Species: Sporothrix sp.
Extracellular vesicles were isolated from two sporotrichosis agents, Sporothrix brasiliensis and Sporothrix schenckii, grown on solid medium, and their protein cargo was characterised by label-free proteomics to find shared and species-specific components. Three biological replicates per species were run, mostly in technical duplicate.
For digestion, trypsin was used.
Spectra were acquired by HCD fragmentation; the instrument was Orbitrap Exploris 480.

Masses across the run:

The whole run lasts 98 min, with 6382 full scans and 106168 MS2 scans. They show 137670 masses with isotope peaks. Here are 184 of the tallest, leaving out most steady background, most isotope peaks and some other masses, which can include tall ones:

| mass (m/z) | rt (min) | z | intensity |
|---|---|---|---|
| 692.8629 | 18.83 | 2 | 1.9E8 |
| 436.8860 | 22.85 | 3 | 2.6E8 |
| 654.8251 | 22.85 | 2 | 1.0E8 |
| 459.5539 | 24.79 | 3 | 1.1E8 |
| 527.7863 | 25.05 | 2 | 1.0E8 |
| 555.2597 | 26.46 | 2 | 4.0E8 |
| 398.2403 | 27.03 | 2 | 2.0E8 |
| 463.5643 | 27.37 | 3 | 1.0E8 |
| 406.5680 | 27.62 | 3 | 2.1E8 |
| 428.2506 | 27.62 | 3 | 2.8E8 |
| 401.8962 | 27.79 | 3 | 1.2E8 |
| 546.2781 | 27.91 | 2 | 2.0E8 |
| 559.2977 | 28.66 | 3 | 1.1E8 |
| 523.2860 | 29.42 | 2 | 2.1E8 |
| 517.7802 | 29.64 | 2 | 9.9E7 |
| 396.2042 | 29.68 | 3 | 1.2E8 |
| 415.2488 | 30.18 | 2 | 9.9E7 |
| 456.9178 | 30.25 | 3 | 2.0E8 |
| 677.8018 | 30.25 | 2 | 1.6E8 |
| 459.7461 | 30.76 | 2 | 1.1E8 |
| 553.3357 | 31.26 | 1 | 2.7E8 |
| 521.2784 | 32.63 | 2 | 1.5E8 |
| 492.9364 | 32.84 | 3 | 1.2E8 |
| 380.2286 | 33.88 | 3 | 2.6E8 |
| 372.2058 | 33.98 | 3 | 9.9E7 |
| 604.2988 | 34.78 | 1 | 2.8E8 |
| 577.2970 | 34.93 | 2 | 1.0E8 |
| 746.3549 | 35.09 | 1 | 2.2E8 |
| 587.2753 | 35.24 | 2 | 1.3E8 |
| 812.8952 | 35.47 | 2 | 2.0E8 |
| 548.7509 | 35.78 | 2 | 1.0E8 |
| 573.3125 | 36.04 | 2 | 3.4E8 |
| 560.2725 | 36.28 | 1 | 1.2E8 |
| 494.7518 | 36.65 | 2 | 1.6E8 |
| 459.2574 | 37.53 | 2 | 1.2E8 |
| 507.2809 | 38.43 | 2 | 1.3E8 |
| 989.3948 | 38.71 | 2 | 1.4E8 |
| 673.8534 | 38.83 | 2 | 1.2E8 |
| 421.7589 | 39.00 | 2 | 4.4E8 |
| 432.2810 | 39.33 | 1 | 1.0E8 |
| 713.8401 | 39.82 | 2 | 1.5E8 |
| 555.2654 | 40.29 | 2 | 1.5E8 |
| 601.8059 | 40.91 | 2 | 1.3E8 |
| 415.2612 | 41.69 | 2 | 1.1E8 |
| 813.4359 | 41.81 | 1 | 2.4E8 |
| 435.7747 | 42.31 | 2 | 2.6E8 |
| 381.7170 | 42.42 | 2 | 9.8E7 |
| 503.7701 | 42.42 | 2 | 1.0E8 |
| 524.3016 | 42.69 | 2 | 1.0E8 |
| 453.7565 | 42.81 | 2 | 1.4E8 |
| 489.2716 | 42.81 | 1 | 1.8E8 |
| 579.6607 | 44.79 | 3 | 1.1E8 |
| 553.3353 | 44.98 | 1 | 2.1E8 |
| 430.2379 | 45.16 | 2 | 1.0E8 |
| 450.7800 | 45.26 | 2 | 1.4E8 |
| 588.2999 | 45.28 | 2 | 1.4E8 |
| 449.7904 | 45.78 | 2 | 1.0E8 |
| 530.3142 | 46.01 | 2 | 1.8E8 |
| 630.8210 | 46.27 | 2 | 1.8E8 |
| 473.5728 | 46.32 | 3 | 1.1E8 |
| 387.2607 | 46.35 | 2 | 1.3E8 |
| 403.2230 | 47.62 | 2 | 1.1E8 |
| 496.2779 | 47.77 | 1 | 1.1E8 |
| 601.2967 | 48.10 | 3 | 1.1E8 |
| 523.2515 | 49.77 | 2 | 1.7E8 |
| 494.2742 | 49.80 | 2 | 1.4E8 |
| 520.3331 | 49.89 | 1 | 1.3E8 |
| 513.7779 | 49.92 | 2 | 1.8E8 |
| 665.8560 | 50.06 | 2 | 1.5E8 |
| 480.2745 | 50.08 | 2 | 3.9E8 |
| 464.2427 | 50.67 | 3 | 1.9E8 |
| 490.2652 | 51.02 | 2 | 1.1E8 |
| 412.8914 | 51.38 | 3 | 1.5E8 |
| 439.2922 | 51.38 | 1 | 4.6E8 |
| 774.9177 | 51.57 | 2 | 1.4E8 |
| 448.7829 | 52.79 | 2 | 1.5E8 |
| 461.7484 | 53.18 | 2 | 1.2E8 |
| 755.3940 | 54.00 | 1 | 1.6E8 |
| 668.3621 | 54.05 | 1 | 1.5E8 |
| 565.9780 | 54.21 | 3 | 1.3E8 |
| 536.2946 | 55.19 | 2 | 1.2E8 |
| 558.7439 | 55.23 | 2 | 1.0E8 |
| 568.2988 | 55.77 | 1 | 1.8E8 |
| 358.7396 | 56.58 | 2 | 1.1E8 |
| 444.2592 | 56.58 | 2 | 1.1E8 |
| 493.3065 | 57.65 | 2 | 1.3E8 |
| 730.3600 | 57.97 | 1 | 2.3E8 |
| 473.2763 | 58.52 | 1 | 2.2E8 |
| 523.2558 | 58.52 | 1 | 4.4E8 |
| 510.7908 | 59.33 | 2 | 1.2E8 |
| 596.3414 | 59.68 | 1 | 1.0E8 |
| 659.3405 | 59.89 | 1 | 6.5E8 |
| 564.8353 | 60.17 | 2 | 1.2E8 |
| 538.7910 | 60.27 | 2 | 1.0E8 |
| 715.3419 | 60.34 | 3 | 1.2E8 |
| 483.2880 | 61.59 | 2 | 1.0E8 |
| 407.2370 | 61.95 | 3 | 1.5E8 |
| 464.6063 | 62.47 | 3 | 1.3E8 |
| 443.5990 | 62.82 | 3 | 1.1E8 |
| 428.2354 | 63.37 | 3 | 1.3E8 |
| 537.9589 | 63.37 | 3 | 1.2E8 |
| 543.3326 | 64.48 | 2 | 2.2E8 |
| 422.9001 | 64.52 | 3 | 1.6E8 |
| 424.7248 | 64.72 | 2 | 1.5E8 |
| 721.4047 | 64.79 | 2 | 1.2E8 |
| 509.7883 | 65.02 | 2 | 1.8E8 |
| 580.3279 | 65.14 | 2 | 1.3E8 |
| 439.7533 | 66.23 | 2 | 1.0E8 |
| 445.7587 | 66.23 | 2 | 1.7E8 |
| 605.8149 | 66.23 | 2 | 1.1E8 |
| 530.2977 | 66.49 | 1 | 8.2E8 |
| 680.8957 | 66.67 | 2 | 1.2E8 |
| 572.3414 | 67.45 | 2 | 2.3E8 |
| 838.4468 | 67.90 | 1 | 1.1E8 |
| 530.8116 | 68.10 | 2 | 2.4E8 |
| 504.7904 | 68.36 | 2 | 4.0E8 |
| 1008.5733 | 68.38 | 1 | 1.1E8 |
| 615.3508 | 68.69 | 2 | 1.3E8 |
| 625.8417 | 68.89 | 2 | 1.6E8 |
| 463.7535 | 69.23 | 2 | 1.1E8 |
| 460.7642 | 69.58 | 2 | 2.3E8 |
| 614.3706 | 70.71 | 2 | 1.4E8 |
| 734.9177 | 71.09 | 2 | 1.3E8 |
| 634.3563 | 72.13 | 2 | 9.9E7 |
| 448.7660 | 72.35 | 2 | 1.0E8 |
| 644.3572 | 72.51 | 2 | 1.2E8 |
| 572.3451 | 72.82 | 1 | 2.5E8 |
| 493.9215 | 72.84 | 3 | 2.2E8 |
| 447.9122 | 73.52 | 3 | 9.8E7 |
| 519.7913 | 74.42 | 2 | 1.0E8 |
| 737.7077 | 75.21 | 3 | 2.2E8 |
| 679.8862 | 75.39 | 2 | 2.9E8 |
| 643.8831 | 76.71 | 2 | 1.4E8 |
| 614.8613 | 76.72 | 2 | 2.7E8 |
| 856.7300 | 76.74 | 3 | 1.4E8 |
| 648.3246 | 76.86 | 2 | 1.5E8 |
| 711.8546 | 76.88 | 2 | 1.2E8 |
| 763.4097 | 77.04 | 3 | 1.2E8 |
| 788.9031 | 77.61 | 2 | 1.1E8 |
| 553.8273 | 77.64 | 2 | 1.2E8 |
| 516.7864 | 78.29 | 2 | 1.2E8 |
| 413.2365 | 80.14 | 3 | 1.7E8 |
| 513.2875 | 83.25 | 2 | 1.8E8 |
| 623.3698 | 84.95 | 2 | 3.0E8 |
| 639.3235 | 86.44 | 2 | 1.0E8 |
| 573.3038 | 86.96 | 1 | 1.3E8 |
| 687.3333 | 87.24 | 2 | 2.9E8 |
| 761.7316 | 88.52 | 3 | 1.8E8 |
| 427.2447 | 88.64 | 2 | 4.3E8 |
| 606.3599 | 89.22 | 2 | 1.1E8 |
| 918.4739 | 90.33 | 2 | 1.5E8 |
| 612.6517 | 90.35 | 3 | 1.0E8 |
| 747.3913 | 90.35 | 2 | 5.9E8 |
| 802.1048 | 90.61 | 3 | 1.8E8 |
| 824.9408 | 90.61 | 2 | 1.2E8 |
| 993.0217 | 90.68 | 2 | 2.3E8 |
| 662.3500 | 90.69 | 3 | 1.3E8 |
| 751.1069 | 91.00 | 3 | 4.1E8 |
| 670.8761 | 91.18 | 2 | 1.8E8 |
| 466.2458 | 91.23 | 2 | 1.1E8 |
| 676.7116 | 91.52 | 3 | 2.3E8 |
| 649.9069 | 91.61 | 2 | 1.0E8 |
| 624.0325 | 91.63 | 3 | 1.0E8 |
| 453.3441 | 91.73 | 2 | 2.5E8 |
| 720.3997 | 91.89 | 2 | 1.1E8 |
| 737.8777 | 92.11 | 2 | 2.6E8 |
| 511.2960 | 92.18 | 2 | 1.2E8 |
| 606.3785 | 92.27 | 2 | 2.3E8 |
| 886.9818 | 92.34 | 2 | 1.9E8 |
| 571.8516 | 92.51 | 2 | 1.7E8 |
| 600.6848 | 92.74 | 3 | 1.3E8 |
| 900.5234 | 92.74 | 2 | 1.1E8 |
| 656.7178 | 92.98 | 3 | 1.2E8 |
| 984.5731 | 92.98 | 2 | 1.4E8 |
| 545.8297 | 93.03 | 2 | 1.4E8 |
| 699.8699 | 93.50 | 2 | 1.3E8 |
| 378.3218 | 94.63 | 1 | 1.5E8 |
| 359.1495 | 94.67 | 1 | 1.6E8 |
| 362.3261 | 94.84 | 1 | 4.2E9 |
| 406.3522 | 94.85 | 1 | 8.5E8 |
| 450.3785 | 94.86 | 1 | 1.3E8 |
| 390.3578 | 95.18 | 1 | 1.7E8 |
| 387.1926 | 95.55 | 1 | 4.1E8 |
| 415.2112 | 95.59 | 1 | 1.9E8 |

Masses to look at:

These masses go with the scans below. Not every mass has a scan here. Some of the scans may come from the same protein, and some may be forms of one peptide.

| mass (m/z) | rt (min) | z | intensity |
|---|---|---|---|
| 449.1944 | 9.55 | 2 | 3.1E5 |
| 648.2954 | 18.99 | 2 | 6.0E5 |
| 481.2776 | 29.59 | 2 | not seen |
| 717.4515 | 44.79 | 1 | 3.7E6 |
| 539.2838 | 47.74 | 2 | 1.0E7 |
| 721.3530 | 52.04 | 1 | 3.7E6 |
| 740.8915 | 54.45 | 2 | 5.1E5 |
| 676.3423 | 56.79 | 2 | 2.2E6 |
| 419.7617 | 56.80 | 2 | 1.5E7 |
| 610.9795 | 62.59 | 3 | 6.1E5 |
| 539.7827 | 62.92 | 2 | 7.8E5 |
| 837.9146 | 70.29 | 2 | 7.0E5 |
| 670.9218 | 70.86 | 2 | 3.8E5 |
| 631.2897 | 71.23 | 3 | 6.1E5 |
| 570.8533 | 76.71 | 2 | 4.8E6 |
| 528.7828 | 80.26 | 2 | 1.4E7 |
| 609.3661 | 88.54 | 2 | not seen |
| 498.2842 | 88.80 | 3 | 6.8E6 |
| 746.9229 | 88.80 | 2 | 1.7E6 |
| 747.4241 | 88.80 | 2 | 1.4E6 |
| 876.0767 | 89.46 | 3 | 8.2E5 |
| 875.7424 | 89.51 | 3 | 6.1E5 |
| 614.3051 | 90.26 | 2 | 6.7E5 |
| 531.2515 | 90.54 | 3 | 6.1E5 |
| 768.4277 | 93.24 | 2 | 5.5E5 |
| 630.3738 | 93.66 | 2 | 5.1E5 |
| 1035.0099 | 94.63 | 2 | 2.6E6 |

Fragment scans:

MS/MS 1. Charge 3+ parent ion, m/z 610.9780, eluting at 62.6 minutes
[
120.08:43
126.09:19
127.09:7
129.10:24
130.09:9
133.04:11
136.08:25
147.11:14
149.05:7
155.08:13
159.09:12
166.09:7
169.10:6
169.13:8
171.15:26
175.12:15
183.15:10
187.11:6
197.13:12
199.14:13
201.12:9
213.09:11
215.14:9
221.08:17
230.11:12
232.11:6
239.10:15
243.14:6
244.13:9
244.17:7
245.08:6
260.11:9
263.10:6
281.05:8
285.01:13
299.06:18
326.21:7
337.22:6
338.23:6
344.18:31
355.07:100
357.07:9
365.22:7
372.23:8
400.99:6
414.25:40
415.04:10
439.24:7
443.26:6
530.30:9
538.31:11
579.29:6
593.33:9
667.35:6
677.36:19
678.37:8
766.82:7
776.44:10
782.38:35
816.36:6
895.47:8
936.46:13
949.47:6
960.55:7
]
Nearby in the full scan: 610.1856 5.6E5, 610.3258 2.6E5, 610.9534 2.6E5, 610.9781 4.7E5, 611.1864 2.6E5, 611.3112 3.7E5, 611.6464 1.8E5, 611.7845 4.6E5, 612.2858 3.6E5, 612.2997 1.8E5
Matched peaks: y1 +K (147.11); y4 +GPA (372.23); y5 +A (443.26); y6 +S (530.30); y7 +F (677.36); y8 +V (776.44); y9 +C[Carbamidomethyl] (936.46); b5 (439.24); b6 +V (538.31); b7 +E (667.35); b8 +D (782.38); b9 +I (895.47); y1-H2O (129.10); y1-NH3 (130.09); y2-NH3 (201.12); F immonium (120.08); C(cam) immonium (133.04)
Possible identities:
- RAPGGVEDIC[Carbamidomethyl]VFSAGPAK [near certain]
Protein: Probable electron transfer flavoprotein subunit beta (CIR1, A0ABP0DE42, Sporothrix epigloea)

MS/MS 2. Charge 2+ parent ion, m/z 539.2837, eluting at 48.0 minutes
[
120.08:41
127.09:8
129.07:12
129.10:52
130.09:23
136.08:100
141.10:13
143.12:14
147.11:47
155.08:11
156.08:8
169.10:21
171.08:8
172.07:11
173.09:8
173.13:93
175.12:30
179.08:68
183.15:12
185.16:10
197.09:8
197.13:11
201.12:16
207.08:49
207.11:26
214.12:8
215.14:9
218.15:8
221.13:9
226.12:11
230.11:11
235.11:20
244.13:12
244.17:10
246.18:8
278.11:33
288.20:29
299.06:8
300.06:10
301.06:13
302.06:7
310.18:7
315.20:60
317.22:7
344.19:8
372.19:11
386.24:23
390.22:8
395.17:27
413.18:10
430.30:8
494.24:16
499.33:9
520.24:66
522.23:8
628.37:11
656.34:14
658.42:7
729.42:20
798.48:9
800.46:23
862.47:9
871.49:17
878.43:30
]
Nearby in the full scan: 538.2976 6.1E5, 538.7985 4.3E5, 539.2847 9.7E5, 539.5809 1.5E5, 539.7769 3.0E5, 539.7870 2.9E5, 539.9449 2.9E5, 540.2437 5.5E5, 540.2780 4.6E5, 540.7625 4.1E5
Matched peaks: y1 +K (147.11); y2 +P (244.17); y7 (729.42); y8 +A (800.46); b2 +NY (278.11); y1-H2O (129.10); y1-NH3 (130.09); Y immonium (136.08)
Possible identities:
- NYAIVASDPK [toss-up]
Protein: Histone chaperone RTT106/FACT complex subunit SPT16-like middle domain-containing protein (SEPCBS119000_000973, A0ABP0DAM2, Sporothrix epigloea), if the peptide is right

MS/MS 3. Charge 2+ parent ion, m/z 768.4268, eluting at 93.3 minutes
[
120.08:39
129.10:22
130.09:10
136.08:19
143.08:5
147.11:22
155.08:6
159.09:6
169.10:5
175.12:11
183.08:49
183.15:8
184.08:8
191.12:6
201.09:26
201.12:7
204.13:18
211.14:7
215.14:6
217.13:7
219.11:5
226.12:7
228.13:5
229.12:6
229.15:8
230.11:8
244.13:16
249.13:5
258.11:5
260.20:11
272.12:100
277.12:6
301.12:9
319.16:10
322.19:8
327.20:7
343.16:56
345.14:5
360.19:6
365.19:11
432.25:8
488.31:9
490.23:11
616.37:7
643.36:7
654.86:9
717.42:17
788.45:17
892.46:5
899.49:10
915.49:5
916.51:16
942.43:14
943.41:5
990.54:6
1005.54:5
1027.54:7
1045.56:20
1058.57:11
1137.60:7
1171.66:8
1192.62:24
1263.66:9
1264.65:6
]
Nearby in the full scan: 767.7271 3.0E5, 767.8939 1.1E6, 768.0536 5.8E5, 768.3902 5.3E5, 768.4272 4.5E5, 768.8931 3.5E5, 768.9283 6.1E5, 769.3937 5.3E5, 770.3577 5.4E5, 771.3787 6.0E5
Matched peaks: y1 +K (147.11); y2 +G (204.13); y3 +D (319.16); y4 +L (432.25); y10 (1058.57); y11 +L (1171.66); y12++ +H (654.86); b2 +[Carbamyl]-LA (228.13); b3 +H (365.19); b8 (892.46); b9 +L (1005.54); y1-NH3 (130.09); a1 (129.10)
Possible identities:
- [Carbamyl]-LAHLDLEGLVLDGK [likely]
Protein: argininosuccinate synthase (ARG1, A0ABP0BX73, Sporothrix eucalyptigena), if the peptide is right

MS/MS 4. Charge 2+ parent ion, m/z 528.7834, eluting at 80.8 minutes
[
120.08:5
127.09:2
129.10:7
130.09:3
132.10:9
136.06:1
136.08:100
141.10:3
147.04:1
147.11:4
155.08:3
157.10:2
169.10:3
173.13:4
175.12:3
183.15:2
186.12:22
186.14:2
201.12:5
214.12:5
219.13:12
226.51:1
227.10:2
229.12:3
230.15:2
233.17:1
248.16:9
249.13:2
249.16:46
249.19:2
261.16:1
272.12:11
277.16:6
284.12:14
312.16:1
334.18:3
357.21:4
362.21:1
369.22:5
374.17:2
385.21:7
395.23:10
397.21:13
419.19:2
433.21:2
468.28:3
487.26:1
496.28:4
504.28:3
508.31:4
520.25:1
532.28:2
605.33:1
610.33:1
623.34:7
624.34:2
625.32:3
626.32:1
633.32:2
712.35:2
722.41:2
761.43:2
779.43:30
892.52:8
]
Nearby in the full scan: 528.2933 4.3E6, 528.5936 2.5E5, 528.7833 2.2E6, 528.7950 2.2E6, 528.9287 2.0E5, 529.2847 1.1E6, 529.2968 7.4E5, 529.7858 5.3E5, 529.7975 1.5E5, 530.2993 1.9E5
Matched peaks: -
Possible identities: unknown

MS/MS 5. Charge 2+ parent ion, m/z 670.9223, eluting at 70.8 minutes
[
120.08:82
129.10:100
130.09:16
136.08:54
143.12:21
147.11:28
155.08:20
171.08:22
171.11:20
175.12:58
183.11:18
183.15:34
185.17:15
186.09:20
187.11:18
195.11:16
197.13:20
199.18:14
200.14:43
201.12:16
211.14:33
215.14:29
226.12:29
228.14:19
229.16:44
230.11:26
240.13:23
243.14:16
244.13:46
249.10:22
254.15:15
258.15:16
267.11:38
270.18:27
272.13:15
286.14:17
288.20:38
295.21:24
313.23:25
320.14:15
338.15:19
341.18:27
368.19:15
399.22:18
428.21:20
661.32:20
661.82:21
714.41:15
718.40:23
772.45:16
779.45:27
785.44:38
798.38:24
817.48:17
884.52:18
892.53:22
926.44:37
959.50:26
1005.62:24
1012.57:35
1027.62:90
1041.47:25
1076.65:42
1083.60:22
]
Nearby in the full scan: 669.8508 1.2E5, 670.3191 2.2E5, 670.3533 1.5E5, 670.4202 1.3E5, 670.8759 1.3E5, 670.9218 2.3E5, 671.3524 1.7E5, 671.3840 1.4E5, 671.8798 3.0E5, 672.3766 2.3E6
Matched peaks: y1 +R (175.12); y2 +L (288.20); y6 (718.40); y7 +V (817.48); y9 +PL (1027.62); b2 +AK (200.14); b3 +L (313.23); b2-NH3 (183.11); b3-H2O (295.21)
Possible identities:
- AKLPLVITTDLR via the M+1 peak [near certain]
Protein: Probable electron transfer flavoprotein subunit beta (CIR1, A0ABP0DE42, Sporothrix epigloea)

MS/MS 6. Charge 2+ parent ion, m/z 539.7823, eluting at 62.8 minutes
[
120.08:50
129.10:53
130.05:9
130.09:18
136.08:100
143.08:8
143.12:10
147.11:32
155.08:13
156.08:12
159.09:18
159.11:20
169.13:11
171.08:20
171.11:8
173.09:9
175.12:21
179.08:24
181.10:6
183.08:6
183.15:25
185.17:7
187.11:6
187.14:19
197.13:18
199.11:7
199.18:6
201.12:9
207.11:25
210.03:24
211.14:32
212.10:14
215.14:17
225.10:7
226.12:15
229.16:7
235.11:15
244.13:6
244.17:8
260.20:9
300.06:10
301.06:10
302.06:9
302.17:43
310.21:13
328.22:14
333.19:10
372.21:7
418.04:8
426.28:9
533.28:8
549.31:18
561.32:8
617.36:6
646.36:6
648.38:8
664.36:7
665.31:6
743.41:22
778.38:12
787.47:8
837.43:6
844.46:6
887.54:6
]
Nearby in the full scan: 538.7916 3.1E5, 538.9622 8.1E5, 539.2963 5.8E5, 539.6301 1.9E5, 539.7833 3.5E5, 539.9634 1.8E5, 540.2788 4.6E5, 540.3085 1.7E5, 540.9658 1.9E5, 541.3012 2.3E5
Matched peaks: y1 +K (147.11); y2 +W (333.19); y4 +AE (533.28); y5 +L (646.36); y6 +P (743.41); y6++ (372.21); y7 +T (844.46); b2 +AY (235.11); y1-H2O (129.10); y1-NH3 (130.09); a2 (207.11); Y immonium (136.08); W immonium (159.09)
Possible identities:
- AYTPLAEWK [near certain]
Protein: Autophagy-related protein 9 (ATG9, A0ABP0CTZ6, Sporothrix eucalyptigena)

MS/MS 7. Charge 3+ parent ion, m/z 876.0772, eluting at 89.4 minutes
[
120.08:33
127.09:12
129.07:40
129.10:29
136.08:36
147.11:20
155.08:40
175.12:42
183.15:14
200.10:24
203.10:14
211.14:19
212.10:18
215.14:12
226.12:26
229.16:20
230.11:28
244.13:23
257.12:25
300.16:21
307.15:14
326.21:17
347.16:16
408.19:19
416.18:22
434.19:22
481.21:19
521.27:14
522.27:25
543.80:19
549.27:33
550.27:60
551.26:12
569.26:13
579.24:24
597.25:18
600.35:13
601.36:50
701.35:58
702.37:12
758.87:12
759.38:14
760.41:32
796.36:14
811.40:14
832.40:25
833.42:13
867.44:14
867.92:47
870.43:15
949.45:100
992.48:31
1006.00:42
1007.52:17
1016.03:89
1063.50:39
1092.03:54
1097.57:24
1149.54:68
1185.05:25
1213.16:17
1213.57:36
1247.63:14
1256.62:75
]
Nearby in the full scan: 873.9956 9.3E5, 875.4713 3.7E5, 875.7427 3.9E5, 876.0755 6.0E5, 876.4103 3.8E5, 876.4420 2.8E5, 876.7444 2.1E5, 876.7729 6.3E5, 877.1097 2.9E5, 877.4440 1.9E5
Matched peaks: y1 +R (175.12); y5 (601.36); y9++ (543.80); y12++ +AED (701.35); y13++ +D (758.87); y14++ +F (832.40); y15++ +A (867.92); y16++ +Y (949.45); y17++ +I (1006.00); y18++ +D (1063.50); y19++ +G (1092.03); y20++ +D (1149.54); y21++ +A (1185.05); y22++ +G (1213.57); b2 +GA (129.07); b3 +A (200.10); b4 +G (257.12); F immonium (120.08); Y immonium (136.08)
Possible identities:
- GAAGADGDIYAFDAEDVDRDLIAER via the M+1 peak [near certain]
Protein: Pre-rRNA processing protein (RRP9, A0ABP0BGN4, Sporothrix eucalyptigena)

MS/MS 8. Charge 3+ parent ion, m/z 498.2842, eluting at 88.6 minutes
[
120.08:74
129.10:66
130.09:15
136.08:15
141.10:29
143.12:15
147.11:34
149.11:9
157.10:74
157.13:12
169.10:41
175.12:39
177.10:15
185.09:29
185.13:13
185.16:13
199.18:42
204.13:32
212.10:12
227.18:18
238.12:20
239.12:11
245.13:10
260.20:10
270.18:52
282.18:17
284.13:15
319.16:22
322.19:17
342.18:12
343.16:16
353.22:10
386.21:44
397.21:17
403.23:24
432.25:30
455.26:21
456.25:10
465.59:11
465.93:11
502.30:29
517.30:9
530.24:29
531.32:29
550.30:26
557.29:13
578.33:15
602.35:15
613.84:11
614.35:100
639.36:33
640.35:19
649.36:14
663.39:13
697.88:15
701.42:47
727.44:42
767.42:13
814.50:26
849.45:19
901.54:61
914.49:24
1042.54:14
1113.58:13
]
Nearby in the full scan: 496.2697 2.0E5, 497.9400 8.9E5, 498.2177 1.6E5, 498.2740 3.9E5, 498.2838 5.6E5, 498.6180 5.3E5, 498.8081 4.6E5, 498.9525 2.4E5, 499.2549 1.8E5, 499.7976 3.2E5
Matched peaks: y1 +K (147.11); y2 +G (204.13); y3 +D (319.16); y4 +L (432.25); y5 +V (531.32); y7 +GL (701.42); b2 +LA (185.13); b3 +H (322.19); b5 +LD (550.30); b6 +L (663.39); b8 +EG (849.45); y1-H2O (129.10); y1-NH3 (130.09); a2 (157.13)
Possible identities:
- LAHLDLEGLVLDGK [near certain]
Protein: argininosuccinate synthase (ARG1, A0ABP0BX73, Sporothrix eucalyptigena)

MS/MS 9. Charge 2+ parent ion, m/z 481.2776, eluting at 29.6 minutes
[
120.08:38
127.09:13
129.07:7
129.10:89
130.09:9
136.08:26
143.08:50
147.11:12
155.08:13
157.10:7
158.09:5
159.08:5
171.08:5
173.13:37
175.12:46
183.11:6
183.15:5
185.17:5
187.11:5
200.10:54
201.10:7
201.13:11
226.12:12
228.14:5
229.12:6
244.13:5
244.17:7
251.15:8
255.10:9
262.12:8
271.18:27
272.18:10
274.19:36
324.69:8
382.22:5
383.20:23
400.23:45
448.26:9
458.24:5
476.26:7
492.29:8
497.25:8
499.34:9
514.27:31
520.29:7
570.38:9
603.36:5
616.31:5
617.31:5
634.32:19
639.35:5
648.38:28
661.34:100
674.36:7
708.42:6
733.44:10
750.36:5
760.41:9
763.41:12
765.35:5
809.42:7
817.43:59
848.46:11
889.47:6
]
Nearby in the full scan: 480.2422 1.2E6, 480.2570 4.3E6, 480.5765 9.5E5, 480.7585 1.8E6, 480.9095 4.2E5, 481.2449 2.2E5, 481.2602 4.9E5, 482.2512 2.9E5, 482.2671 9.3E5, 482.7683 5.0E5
Matched peaks: y1 +R (175.12); y2 +P (272.18); y4 +VK (499.34); y5 +A (570.38); y6 +Y (733.44); y7 +D (848.46); b2 +ID (229.12); y1-NH3 (158.09); a2 (201.13); Y immonium (136.08)
Possible identities:
- IDYAVKPR [very likely]
Protein: Probable electron transfer flavoprotein subunit beta (CIR1, A0ABP0DE42, Sporothrix epigloea)

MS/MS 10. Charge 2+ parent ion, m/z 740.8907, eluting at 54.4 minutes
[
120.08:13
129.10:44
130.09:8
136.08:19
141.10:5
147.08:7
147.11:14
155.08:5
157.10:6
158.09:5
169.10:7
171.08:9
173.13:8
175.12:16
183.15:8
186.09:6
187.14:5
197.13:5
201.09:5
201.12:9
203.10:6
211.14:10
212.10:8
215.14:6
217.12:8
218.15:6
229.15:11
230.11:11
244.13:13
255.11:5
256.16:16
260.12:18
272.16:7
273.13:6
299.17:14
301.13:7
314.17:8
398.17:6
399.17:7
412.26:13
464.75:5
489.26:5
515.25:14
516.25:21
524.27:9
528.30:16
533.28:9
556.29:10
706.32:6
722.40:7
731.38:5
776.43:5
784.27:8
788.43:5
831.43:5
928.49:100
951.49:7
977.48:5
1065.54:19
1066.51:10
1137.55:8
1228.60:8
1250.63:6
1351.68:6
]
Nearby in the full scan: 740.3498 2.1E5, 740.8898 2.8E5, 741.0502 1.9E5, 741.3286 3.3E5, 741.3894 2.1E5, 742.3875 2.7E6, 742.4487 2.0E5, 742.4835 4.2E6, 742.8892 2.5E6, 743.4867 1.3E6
Matched peaks: y1 +K (147.11); y2 +A (218.15); y5 +AEA (489.26); y8 +GLE (788.43); y9 +Y (951.49); y10 +D (1066.51); y11 +A (1137.55); y12 +L (1250.63); y13 +T (1351.68); y1-H2O (129.10); y1-NH3 (130.09); y2-NH3 (201.12); y3-NH3 (272.16); precursor-H2O++ (731.38); Y immonium (136.08)
Possible identities:
- KTLADYGLEAEAAK via the M+1 peak [near certain]
Protein: Probable electron transfer flavoprotein subunit beta (CIR1, A0ABP0DE42, Sporothrix epigloea)

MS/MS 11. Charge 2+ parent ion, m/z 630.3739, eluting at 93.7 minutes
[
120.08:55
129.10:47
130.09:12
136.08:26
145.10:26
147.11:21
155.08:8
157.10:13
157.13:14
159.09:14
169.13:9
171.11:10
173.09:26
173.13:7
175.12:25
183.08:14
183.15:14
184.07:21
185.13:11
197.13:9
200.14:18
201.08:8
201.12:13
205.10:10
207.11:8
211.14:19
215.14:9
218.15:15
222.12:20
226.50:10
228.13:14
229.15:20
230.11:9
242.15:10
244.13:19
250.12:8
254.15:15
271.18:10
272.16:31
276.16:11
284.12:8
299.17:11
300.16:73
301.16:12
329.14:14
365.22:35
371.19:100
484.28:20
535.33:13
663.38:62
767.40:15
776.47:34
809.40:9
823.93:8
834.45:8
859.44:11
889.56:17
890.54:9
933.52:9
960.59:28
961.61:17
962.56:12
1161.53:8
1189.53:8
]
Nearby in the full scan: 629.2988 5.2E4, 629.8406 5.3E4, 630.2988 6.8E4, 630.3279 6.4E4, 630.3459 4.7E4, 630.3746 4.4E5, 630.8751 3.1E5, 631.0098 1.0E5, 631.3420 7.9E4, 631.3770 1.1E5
Matched peaks: y1 +K (147.11); y2 +A (218.15); y3 +F (365.22); y5 +GI (535.33); y7 +GA (663.38); y8 +L (776.47); y9 +L (889.56); y10 +A (960.59); b2 +[Acetyl]-TG (201.08); b3 +V (300.16); b4 +A (371.19); b5 +L (484.28); y1-H2O (129.10); y1-NH3 (130.09); y2-H2O (200.14); y2-NH3 (201.12); b2-H2O (183.08); a2 (173.09); a3 (272.16); int. GV (157.10); int. AL-CO (157.13); int. VA (171.11); int. AL (185.13); int. GVA (228.13); int. LGA (242.15); int. LGAG (299.17); F immonium (120.08)
Possible identities:
- [Acetyl]-TGVALLGAGIFAK [near certain]
Protein: Uncharacterized protein (SEUCBS140593_010027, A0ABP0CZT2, Sporothrix eucalyptigena)

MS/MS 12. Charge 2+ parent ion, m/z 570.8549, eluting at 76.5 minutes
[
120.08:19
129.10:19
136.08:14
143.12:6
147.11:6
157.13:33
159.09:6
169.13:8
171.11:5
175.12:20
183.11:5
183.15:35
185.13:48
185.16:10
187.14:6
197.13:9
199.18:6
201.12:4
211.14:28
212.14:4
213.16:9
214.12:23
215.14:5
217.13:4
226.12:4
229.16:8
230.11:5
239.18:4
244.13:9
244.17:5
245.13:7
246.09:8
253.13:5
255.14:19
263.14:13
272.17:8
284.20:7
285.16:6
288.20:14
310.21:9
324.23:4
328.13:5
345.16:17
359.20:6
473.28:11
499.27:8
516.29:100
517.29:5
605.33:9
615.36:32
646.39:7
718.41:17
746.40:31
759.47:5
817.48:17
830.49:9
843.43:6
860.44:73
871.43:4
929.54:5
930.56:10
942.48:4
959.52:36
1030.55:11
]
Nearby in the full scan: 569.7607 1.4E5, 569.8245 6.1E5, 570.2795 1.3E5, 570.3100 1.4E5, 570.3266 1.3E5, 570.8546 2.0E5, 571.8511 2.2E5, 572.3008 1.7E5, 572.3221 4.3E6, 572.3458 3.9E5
Matched peaks: y1 +R (175.12); y2 +L (288.20); y5 +TTD (605.33); y6 +I (718.41); y7 +V (817.48); y8 +L (930.56); b2 +LP (211.14); b3 +L (324.23); a2 (183.15)
Possible identities:
- LPLVITTDLR [near certain]
Protein: Probable electron transfer flavoprotein subunit beta (CIR1, A0ABP0DE42, Sporothrix epigloea)

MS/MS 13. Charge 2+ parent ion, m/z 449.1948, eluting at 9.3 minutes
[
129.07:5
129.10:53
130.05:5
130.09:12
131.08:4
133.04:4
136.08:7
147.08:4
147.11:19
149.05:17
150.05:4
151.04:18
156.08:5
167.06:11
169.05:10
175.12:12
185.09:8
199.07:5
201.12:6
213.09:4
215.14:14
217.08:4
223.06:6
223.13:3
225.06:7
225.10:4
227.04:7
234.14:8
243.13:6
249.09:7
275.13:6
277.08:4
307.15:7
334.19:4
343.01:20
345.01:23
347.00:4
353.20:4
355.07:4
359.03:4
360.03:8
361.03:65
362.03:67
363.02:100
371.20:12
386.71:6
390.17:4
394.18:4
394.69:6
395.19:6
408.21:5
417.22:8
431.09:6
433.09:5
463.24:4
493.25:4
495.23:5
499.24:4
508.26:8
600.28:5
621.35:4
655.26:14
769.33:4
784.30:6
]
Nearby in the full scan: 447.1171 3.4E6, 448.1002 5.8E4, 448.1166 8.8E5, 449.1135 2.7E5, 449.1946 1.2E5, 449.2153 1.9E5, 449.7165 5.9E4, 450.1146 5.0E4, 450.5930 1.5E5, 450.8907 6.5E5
Matched peaks: y1 +K (147.11); y2 +C[Carbamidomethyl] (307.15); y3 +S (394.18); y4 +T (495.23); y5 +C[Carbamidomethyl] (655.26); y6 +E (784.30); b2 +LE (243.13); y1-H2O (129.10); y1-NH3 (130.09); a2 (215.14); C(cam) immonium (133.04)
Possible identities:
- LEC[Carbamidomethyl]TSC[Carbamidomethyl]K [very likely]
Protein: 40s ribosomal protein L44e (RPL44, A0ABP0BMD6, Sporothrix eucalyptigena)

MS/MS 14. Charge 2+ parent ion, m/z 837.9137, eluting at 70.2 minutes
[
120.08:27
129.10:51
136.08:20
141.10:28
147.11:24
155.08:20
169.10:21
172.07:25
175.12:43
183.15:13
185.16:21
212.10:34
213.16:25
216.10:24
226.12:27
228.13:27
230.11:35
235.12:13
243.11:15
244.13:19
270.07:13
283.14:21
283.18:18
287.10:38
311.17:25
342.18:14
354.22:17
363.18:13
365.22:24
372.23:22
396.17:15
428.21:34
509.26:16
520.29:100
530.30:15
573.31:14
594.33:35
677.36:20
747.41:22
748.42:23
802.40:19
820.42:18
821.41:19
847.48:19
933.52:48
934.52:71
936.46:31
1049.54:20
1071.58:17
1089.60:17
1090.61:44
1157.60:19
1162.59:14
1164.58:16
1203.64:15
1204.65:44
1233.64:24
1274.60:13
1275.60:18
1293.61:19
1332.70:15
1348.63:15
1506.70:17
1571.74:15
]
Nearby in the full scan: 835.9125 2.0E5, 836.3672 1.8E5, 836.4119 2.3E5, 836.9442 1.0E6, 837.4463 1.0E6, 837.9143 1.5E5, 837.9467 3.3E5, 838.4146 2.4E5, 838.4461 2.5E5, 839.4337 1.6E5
Against scan 1, this peptide measures about 156.10 Da lighter. Recurring here: scan 1's y1, y4, y6, y7 and y9. Shifted by that mass: that scan's b5 to 283.14 (b4 here).
Matched peaks: y1 +K (147.11); y4 +GPA (372.23); y6 +SA (530.30); y7 +F (677.36); y9 +C[Carbamidomethyl]V (936.46); y10 +I (1049.54); y11 +D (1164.58); y12 +E (1293.61); y16++ (802.40); b2 +AP (169.10); b3 +G (226.12); b4 +G (283.14); y1-H2O (129.10); y12-H2O (1275.60); a2 (141.10); int. PGG (212.10); int. SAG (216.10); int. PGGV (311.17); F immonium (120.08)
Possible identities:
- APGGVEDIC[Carbamidomethyl]VFSAGPAK [near certain]
Protein: Probable electron transfer flavoprotein subunit beta (CIR1, A0ABP0DE42, Sporothrix epigloea)

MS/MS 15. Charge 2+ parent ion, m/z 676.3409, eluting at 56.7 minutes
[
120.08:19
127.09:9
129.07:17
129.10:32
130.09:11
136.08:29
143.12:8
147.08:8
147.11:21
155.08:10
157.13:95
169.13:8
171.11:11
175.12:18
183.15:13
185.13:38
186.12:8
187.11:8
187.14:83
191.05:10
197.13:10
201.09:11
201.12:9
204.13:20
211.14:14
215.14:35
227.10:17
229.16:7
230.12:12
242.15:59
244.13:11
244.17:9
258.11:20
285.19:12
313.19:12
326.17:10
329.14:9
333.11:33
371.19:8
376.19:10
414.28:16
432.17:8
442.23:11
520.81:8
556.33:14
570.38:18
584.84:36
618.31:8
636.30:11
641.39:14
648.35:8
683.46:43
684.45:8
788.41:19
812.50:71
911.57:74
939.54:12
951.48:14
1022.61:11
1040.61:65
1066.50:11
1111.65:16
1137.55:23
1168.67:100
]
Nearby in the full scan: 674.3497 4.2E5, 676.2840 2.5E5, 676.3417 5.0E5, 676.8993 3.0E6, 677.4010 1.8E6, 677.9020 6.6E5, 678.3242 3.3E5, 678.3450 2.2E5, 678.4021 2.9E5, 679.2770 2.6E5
Matched peaks: y1 +K (147.11); y6 (618.31); y8 +GL (788.41); y9 +Y (951.48); y10 +D (1066.50); y11 +A (1137.55); b2 +TL (215.14); y1-H2O (129.10); y1-NH3 (130.09); y2-NH3 (201.12); b2-H2O (197.13); a2 (187.14); Y immonium (136.08)
Possible identities:
- TLADYGLEAEAAK [near certain]
Protein: Probable electron transfer flavoprotein subunit beta (CIR1, A0ABP0DE42, Sporothrix epigloea)

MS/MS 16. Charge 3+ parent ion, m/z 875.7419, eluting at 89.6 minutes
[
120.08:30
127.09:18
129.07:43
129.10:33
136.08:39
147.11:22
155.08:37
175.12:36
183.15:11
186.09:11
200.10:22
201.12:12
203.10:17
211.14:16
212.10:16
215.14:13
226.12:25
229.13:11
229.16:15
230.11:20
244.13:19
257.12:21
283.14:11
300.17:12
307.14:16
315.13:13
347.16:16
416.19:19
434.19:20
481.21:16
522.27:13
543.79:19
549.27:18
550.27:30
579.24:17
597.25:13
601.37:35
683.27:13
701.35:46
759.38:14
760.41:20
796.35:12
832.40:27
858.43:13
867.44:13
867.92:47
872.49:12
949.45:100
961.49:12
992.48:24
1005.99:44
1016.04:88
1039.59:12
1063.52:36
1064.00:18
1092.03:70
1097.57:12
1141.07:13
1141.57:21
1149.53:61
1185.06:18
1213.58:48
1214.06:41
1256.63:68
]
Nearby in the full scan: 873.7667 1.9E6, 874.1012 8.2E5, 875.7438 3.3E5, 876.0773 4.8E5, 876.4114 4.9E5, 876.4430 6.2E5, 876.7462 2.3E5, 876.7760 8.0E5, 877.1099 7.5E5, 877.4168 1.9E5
Matched peaks: y1 +R (175.12); y5 (601.37); y7 +RD (872.49); y9++ +VD (543.79); y12++ +AED (701.35); y14++ +FD (832.40); y15++ +A (867.92); y16++ +Y (949.45); y17++ +I (1005.99); y18++ +D (1063.52); y19++ +G (1092.03); y20++ +D (1149.53); y21++ +A (1185.06); y22++ +G (1213.58); b2 +GA (129.07); b3 +A (200.10); b4 +G (257.12); int. AGAD (315.13); F immonium (120.08); Y immonium (136.08)
Possible identities:
- GAAGADGDIYAFDAEDVDRDLIAER [near certain]
Protein: Pre-rRNA processing protein (RRP9, A0ABP0BGN4, Sporothrix eucalyptigena)

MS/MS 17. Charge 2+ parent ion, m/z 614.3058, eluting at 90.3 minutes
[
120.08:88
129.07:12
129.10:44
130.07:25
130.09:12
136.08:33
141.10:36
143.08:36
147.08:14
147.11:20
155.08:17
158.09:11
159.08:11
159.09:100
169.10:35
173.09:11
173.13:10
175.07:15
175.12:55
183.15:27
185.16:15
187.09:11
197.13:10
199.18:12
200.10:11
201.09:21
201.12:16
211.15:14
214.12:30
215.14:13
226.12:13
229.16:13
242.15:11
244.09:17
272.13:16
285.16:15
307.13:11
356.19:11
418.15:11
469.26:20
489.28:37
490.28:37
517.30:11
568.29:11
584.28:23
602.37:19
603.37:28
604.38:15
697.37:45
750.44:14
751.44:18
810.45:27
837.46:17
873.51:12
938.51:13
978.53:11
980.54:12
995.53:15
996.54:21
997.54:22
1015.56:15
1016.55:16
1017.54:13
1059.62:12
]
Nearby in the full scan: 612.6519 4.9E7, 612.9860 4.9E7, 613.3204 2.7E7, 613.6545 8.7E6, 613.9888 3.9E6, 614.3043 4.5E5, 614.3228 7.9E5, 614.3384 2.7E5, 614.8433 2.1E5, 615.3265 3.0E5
Matched peaks: y1 +R (175.12); y4 +DFF (584.28); y5 +I (697.37); y6 +I (810.45); y7 +Q (938.51); b2 +SS (175.07); b4 +DQ (418.15); y1-NH3 (158.09); a2 (147.08); F immonium (120.08)
Possible identities:
- SSDQIIDFFR [near certain]
Protein: Autophagy-related protein 9 (ATG9, A0ABP0CTZ6, Sporothrix eucalyptigena)

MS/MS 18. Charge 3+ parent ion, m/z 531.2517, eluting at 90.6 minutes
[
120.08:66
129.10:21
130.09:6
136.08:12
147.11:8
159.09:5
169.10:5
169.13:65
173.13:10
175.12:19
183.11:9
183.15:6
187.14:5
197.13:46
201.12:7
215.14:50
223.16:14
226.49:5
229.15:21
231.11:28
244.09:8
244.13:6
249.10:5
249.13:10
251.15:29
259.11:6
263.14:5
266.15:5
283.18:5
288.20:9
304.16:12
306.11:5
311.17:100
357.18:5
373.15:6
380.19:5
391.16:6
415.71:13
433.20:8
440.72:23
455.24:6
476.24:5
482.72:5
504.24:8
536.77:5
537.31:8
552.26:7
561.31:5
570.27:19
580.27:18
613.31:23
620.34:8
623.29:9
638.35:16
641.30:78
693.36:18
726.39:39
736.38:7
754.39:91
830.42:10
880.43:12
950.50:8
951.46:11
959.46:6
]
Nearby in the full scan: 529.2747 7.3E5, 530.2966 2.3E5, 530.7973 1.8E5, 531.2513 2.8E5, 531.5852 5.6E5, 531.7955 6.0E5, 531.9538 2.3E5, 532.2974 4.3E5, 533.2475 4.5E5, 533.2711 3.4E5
Matched peaks: -
Possible identities: unassigned

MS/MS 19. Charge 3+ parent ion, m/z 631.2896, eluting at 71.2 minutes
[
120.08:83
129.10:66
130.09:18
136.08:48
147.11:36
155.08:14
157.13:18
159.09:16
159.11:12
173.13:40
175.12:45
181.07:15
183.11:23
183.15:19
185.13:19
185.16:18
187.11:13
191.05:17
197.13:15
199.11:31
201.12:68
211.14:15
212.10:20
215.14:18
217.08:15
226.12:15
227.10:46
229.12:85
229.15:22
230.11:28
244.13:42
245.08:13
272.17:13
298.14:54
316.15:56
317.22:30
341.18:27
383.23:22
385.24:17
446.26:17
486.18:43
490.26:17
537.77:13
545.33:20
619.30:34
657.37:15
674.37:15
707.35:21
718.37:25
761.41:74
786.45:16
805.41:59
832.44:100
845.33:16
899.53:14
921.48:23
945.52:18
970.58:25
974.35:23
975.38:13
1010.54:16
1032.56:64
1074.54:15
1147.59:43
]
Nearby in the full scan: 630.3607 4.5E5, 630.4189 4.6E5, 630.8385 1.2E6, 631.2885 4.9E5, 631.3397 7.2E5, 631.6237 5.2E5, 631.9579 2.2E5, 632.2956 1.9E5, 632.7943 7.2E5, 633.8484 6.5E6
Matched peaks: y1 +R (175.12); y4 +ESV (490.26); y5 +E (619.30); y6 +V (718.37); y7 +S (805.41); b4 (486.18); b7 +PFD (845.33); b8 +E (974.35); F immonium (120.08)
Possible identities:
- HSM[Oxidation]NPFDELSVEESVR [near certain]
Protein: Probable electron transfer flavoprotein subunit beta (CIR1, A0ABP0DE42, Sporothrix epigloea)

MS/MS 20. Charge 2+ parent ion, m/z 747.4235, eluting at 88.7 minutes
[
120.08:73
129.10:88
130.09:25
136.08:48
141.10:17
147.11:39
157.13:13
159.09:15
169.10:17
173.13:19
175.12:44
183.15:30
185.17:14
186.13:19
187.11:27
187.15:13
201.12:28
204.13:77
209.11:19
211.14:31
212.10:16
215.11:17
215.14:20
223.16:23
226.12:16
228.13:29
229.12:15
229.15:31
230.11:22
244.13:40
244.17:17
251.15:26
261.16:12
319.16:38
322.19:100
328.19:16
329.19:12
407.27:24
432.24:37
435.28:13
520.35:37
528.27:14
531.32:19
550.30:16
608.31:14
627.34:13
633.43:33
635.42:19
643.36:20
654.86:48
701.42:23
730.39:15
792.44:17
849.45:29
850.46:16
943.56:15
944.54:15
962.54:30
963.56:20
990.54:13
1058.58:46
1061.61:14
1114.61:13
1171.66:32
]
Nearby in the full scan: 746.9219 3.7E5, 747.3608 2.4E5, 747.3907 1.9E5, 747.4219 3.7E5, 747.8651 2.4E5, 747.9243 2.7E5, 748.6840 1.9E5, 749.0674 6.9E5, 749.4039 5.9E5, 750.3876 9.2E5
Matched peaks: y1 +K (147.11); y2 +G (204.13); y3 +D (319.16); y4 +L (432.24); y5 +V (531.32); y7 +GL (701.42); y9 +LE (943.56); y10 +D (1058.58); y11 +L (1171.66); y12++ +H (654.86); b3 +LAH (322.19); b4 +L (435.28); b5 +D (550.30); b7 +LE (792.44); b8 +G (849.45); b9 +L (962.54); b10 +V (1061.61); y1-H2O (129.10); y1-NH3 (130.09); y2-H2O (186.13); y2-NH3 (187.11); b9-H2O (944.54); a2 (157.13)
Possible identities:
- LAHLDLEGLVLDGK via the M+1 peak [near certain]
Protein: argininosuccinate synthase (ARG1, A0ABP0BX73, Sporothrix eucalyptigena)

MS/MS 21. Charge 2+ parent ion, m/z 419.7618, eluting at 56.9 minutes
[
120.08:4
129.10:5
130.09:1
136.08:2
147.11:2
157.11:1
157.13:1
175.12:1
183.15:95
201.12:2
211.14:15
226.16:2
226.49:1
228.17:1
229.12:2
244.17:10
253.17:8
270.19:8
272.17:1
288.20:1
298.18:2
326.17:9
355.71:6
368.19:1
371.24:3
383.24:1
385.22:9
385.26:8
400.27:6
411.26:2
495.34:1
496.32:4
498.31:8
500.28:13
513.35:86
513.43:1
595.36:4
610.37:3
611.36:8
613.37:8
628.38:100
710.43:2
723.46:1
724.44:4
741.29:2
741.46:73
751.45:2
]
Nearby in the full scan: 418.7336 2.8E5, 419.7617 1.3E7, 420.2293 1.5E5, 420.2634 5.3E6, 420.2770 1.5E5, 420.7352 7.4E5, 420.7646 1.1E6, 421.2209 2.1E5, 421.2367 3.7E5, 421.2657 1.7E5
Matched peaks: y1 +R (175.12); y2 +P (272.17); y3 +K (400.27); y4 +L (513.35); b2 +VE (229.12); b3 +P (326.17); y1-H2O (157.11); y3-NH3 (383.24); y4-H2O (495.34); y4-NH3 (496.32); a2 (201.12)
Possible identities:
- VEPLKPR [toss-up]
- PLLSGPVR [long shot]
Protein: Protein phosphatase regulator (BUD14, A0ABP0CEG8, Sporothrix eucalyptigena), if the peptide is right

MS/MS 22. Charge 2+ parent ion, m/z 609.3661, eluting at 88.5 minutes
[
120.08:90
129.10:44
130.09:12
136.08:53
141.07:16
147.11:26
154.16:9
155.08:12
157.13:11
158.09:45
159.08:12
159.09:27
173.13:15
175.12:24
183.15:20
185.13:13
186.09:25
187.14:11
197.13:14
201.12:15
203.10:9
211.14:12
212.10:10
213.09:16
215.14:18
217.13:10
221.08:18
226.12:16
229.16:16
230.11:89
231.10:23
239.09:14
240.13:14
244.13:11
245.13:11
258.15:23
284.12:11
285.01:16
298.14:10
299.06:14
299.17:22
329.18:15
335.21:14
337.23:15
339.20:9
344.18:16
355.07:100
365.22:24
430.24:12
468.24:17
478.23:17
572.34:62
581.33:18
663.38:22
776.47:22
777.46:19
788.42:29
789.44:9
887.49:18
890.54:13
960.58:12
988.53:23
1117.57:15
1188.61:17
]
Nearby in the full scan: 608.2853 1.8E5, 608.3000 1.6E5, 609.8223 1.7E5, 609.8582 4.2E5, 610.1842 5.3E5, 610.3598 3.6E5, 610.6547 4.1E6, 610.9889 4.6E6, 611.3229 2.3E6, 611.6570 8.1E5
Against scan 11, the neutral mass is about 42.02 Da lighter. Recurring here: scan 11's y1, y3, y7, y8 and y10. Moved by the same mass: scan 11's b3 to 258.15, b4 to 329.18.
Matched peaks: y1 +K (147.11); y3 +FA (365.22); y7 (663.38); y8 +L (776.47); y10 +AL (960.58); b2 +TG (159.08); b3 +V (258.15); b4 +A (329.18); y1-H2O (129.10); y1-NH3 (130.09); y2-NH3 (201.12); b2-H2O (141.07); b3-H2O (240.13); int. GAG (186.09); int. LGAG (299.17); F immonium (120.08)
Possible identities:
- TGVALLGAGIFAK [near certain]
Protein: Uncharacterized protein (SEUCBS140593_010027, A0ABP0CZT2, Sporothrix eucalyptigena)

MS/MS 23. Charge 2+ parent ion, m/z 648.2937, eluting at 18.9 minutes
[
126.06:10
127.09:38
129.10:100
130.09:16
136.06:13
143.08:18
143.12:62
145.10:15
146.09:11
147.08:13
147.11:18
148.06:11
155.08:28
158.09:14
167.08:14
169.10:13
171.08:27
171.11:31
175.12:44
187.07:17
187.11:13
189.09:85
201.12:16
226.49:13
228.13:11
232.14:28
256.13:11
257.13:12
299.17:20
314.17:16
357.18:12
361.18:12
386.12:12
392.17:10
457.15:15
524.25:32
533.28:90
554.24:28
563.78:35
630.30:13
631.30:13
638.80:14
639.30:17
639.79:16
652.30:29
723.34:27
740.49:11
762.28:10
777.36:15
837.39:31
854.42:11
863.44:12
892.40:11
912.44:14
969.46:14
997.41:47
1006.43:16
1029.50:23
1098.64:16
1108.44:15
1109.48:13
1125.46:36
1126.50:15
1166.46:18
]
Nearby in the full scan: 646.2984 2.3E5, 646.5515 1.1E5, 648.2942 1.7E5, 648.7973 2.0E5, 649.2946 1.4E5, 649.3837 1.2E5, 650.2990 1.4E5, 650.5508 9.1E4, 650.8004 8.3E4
Matched peaks: y1 +R (175.12); y2 +G (232.14); y3 +E (361.18); y4 +Y (524.25); y5 +Q (652.30); y6 +A (723.34); y7 +N (837.39); y8 +C[Carbamidomethyl] (997.41); b2 +AV (171.11); b3 +Q (299.17); y1-NH3 (158.09); y9-NH3 (1108.44); y9-H2O++ (554.24); a2 (143.12)
Possible identities:
- AVQC[Carbamidomethyl]NAQYEGR [near certain]
Protein: argininosuccinate synthase (ARG1, A0ABP0BX73, Sporothrix eucalyptigena)

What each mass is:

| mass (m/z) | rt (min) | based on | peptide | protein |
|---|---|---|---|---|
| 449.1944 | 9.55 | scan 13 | LEC[Carbamidomethyl]TSC[Carbamidomethyl]K | RPL44 |
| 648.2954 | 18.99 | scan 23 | AVQC[Carbamidomethyl]NAQYEGR | ARG1 |
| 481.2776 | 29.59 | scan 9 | IDYAVKPR | CIR1 |
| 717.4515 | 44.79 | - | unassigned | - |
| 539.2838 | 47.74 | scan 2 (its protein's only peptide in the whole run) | NYAIVASDPK (only a guess) | Histone chaperone RTT106/FACT complex subunit SPT16-like middle domain-containing protein (A0ABP0DAM2), if the peptide is right (rests on one peptide) |
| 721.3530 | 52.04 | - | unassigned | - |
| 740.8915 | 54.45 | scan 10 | KTLADYGLEAEAAK via the M+1 peak | CIR1 |
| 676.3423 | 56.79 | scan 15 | TLADYGLEAEAAK | CIR1 |
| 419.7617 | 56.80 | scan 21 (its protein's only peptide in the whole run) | VEPLKPR (uncertain) | BUD14, if the peptide is right (rests on one peptide) |
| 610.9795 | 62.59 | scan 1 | RAPGGVEDIC[Carbamidomethyl]VFSAGPAK | CIR1 |
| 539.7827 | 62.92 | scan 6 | AYTPLAEWK | ATG9 |
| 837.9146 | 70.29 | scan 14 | APGGVEDIC[Carbamidomethyl]VFSAGPAK | CIR1 |
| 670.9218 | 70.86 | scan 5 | AKLPLVITTDLR via the M+1 peak | CIR1 |
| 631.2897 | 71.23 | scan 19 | HSM[Oxidation]NPFDELSVEESVR | CIR1 |
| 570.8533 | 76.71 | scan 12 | LPLVITTDLR | CIR1 |
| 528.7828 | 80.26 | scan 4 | unassigned | - |
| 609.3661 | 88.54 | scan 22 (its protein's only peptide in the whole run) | TGVALLGAGIFAK | Uncharacterized protein (A0ABP0CZT2) (rests on one peptide) |
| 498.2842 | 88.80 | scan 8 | LAHLDLEGLVLDGK | ARG1 |
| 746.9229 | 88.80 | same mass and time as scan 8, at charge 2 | LAHLDLEGLVLDGK | ARG1 |
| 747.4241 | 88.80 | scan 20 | LAHLDLEGLVLDGK via the M+1 peak | ARG1 |
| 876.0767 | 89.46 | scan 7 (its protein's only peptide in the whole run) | GAAGADGDIYAFDAEDVDRDLIAER via the M+1 peak | RRP9 (rests on one peptide) |
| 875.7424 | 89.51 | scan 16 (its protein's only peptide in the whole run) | GAAGADGDIYAFDAEDVDRDLIAER | RRP9 (rests on one peptide) |
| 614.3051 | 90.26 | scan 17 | SSDQIIDFFR | ATG9 |
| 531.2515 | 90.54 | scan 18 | unassigned | - |
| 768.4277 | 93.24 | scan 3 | [Carbamyl]-LAHLDLEGLVLDGK (uncertain) | ARG1, if the peptide is right |
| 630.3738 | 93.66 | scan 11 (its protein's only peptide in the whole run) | [Acetyl]-TGVALLGAGIFAK | Uncharacterized protein (A0ABP0CZT2) (rests on one peptide) |
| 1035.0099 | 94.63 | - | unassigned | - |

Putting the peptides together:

- Scans 1, 5, 9, 10, 12, 14, 15 and 19: 8 peptides of Probable electron transfer flavoprotein subunit beta (CIR1, A0ABP0DE42, Sporothrix epigloea). These scans cover residues 14-21, 36-51, 57-74, 185-196 and 219-232 of its 268 residues.
- Scans 6 and 17: 2 peptides of Autophagy-related protein 9 (ATG9, A0ABP0CTZ6, Sporothrix eucalyptigena). These scans cover residues 554-562 and 726-735 of its 1036 residues.
- Scans 8, 20 and 23: 2 peptides of argininosuccinate synthase (ARG1, A0ABP0BX73, Sporothrix eucalyptigena). These scans cover residues 75-85 and 289-302 of its 414 residues. Scan 3 may belong here too.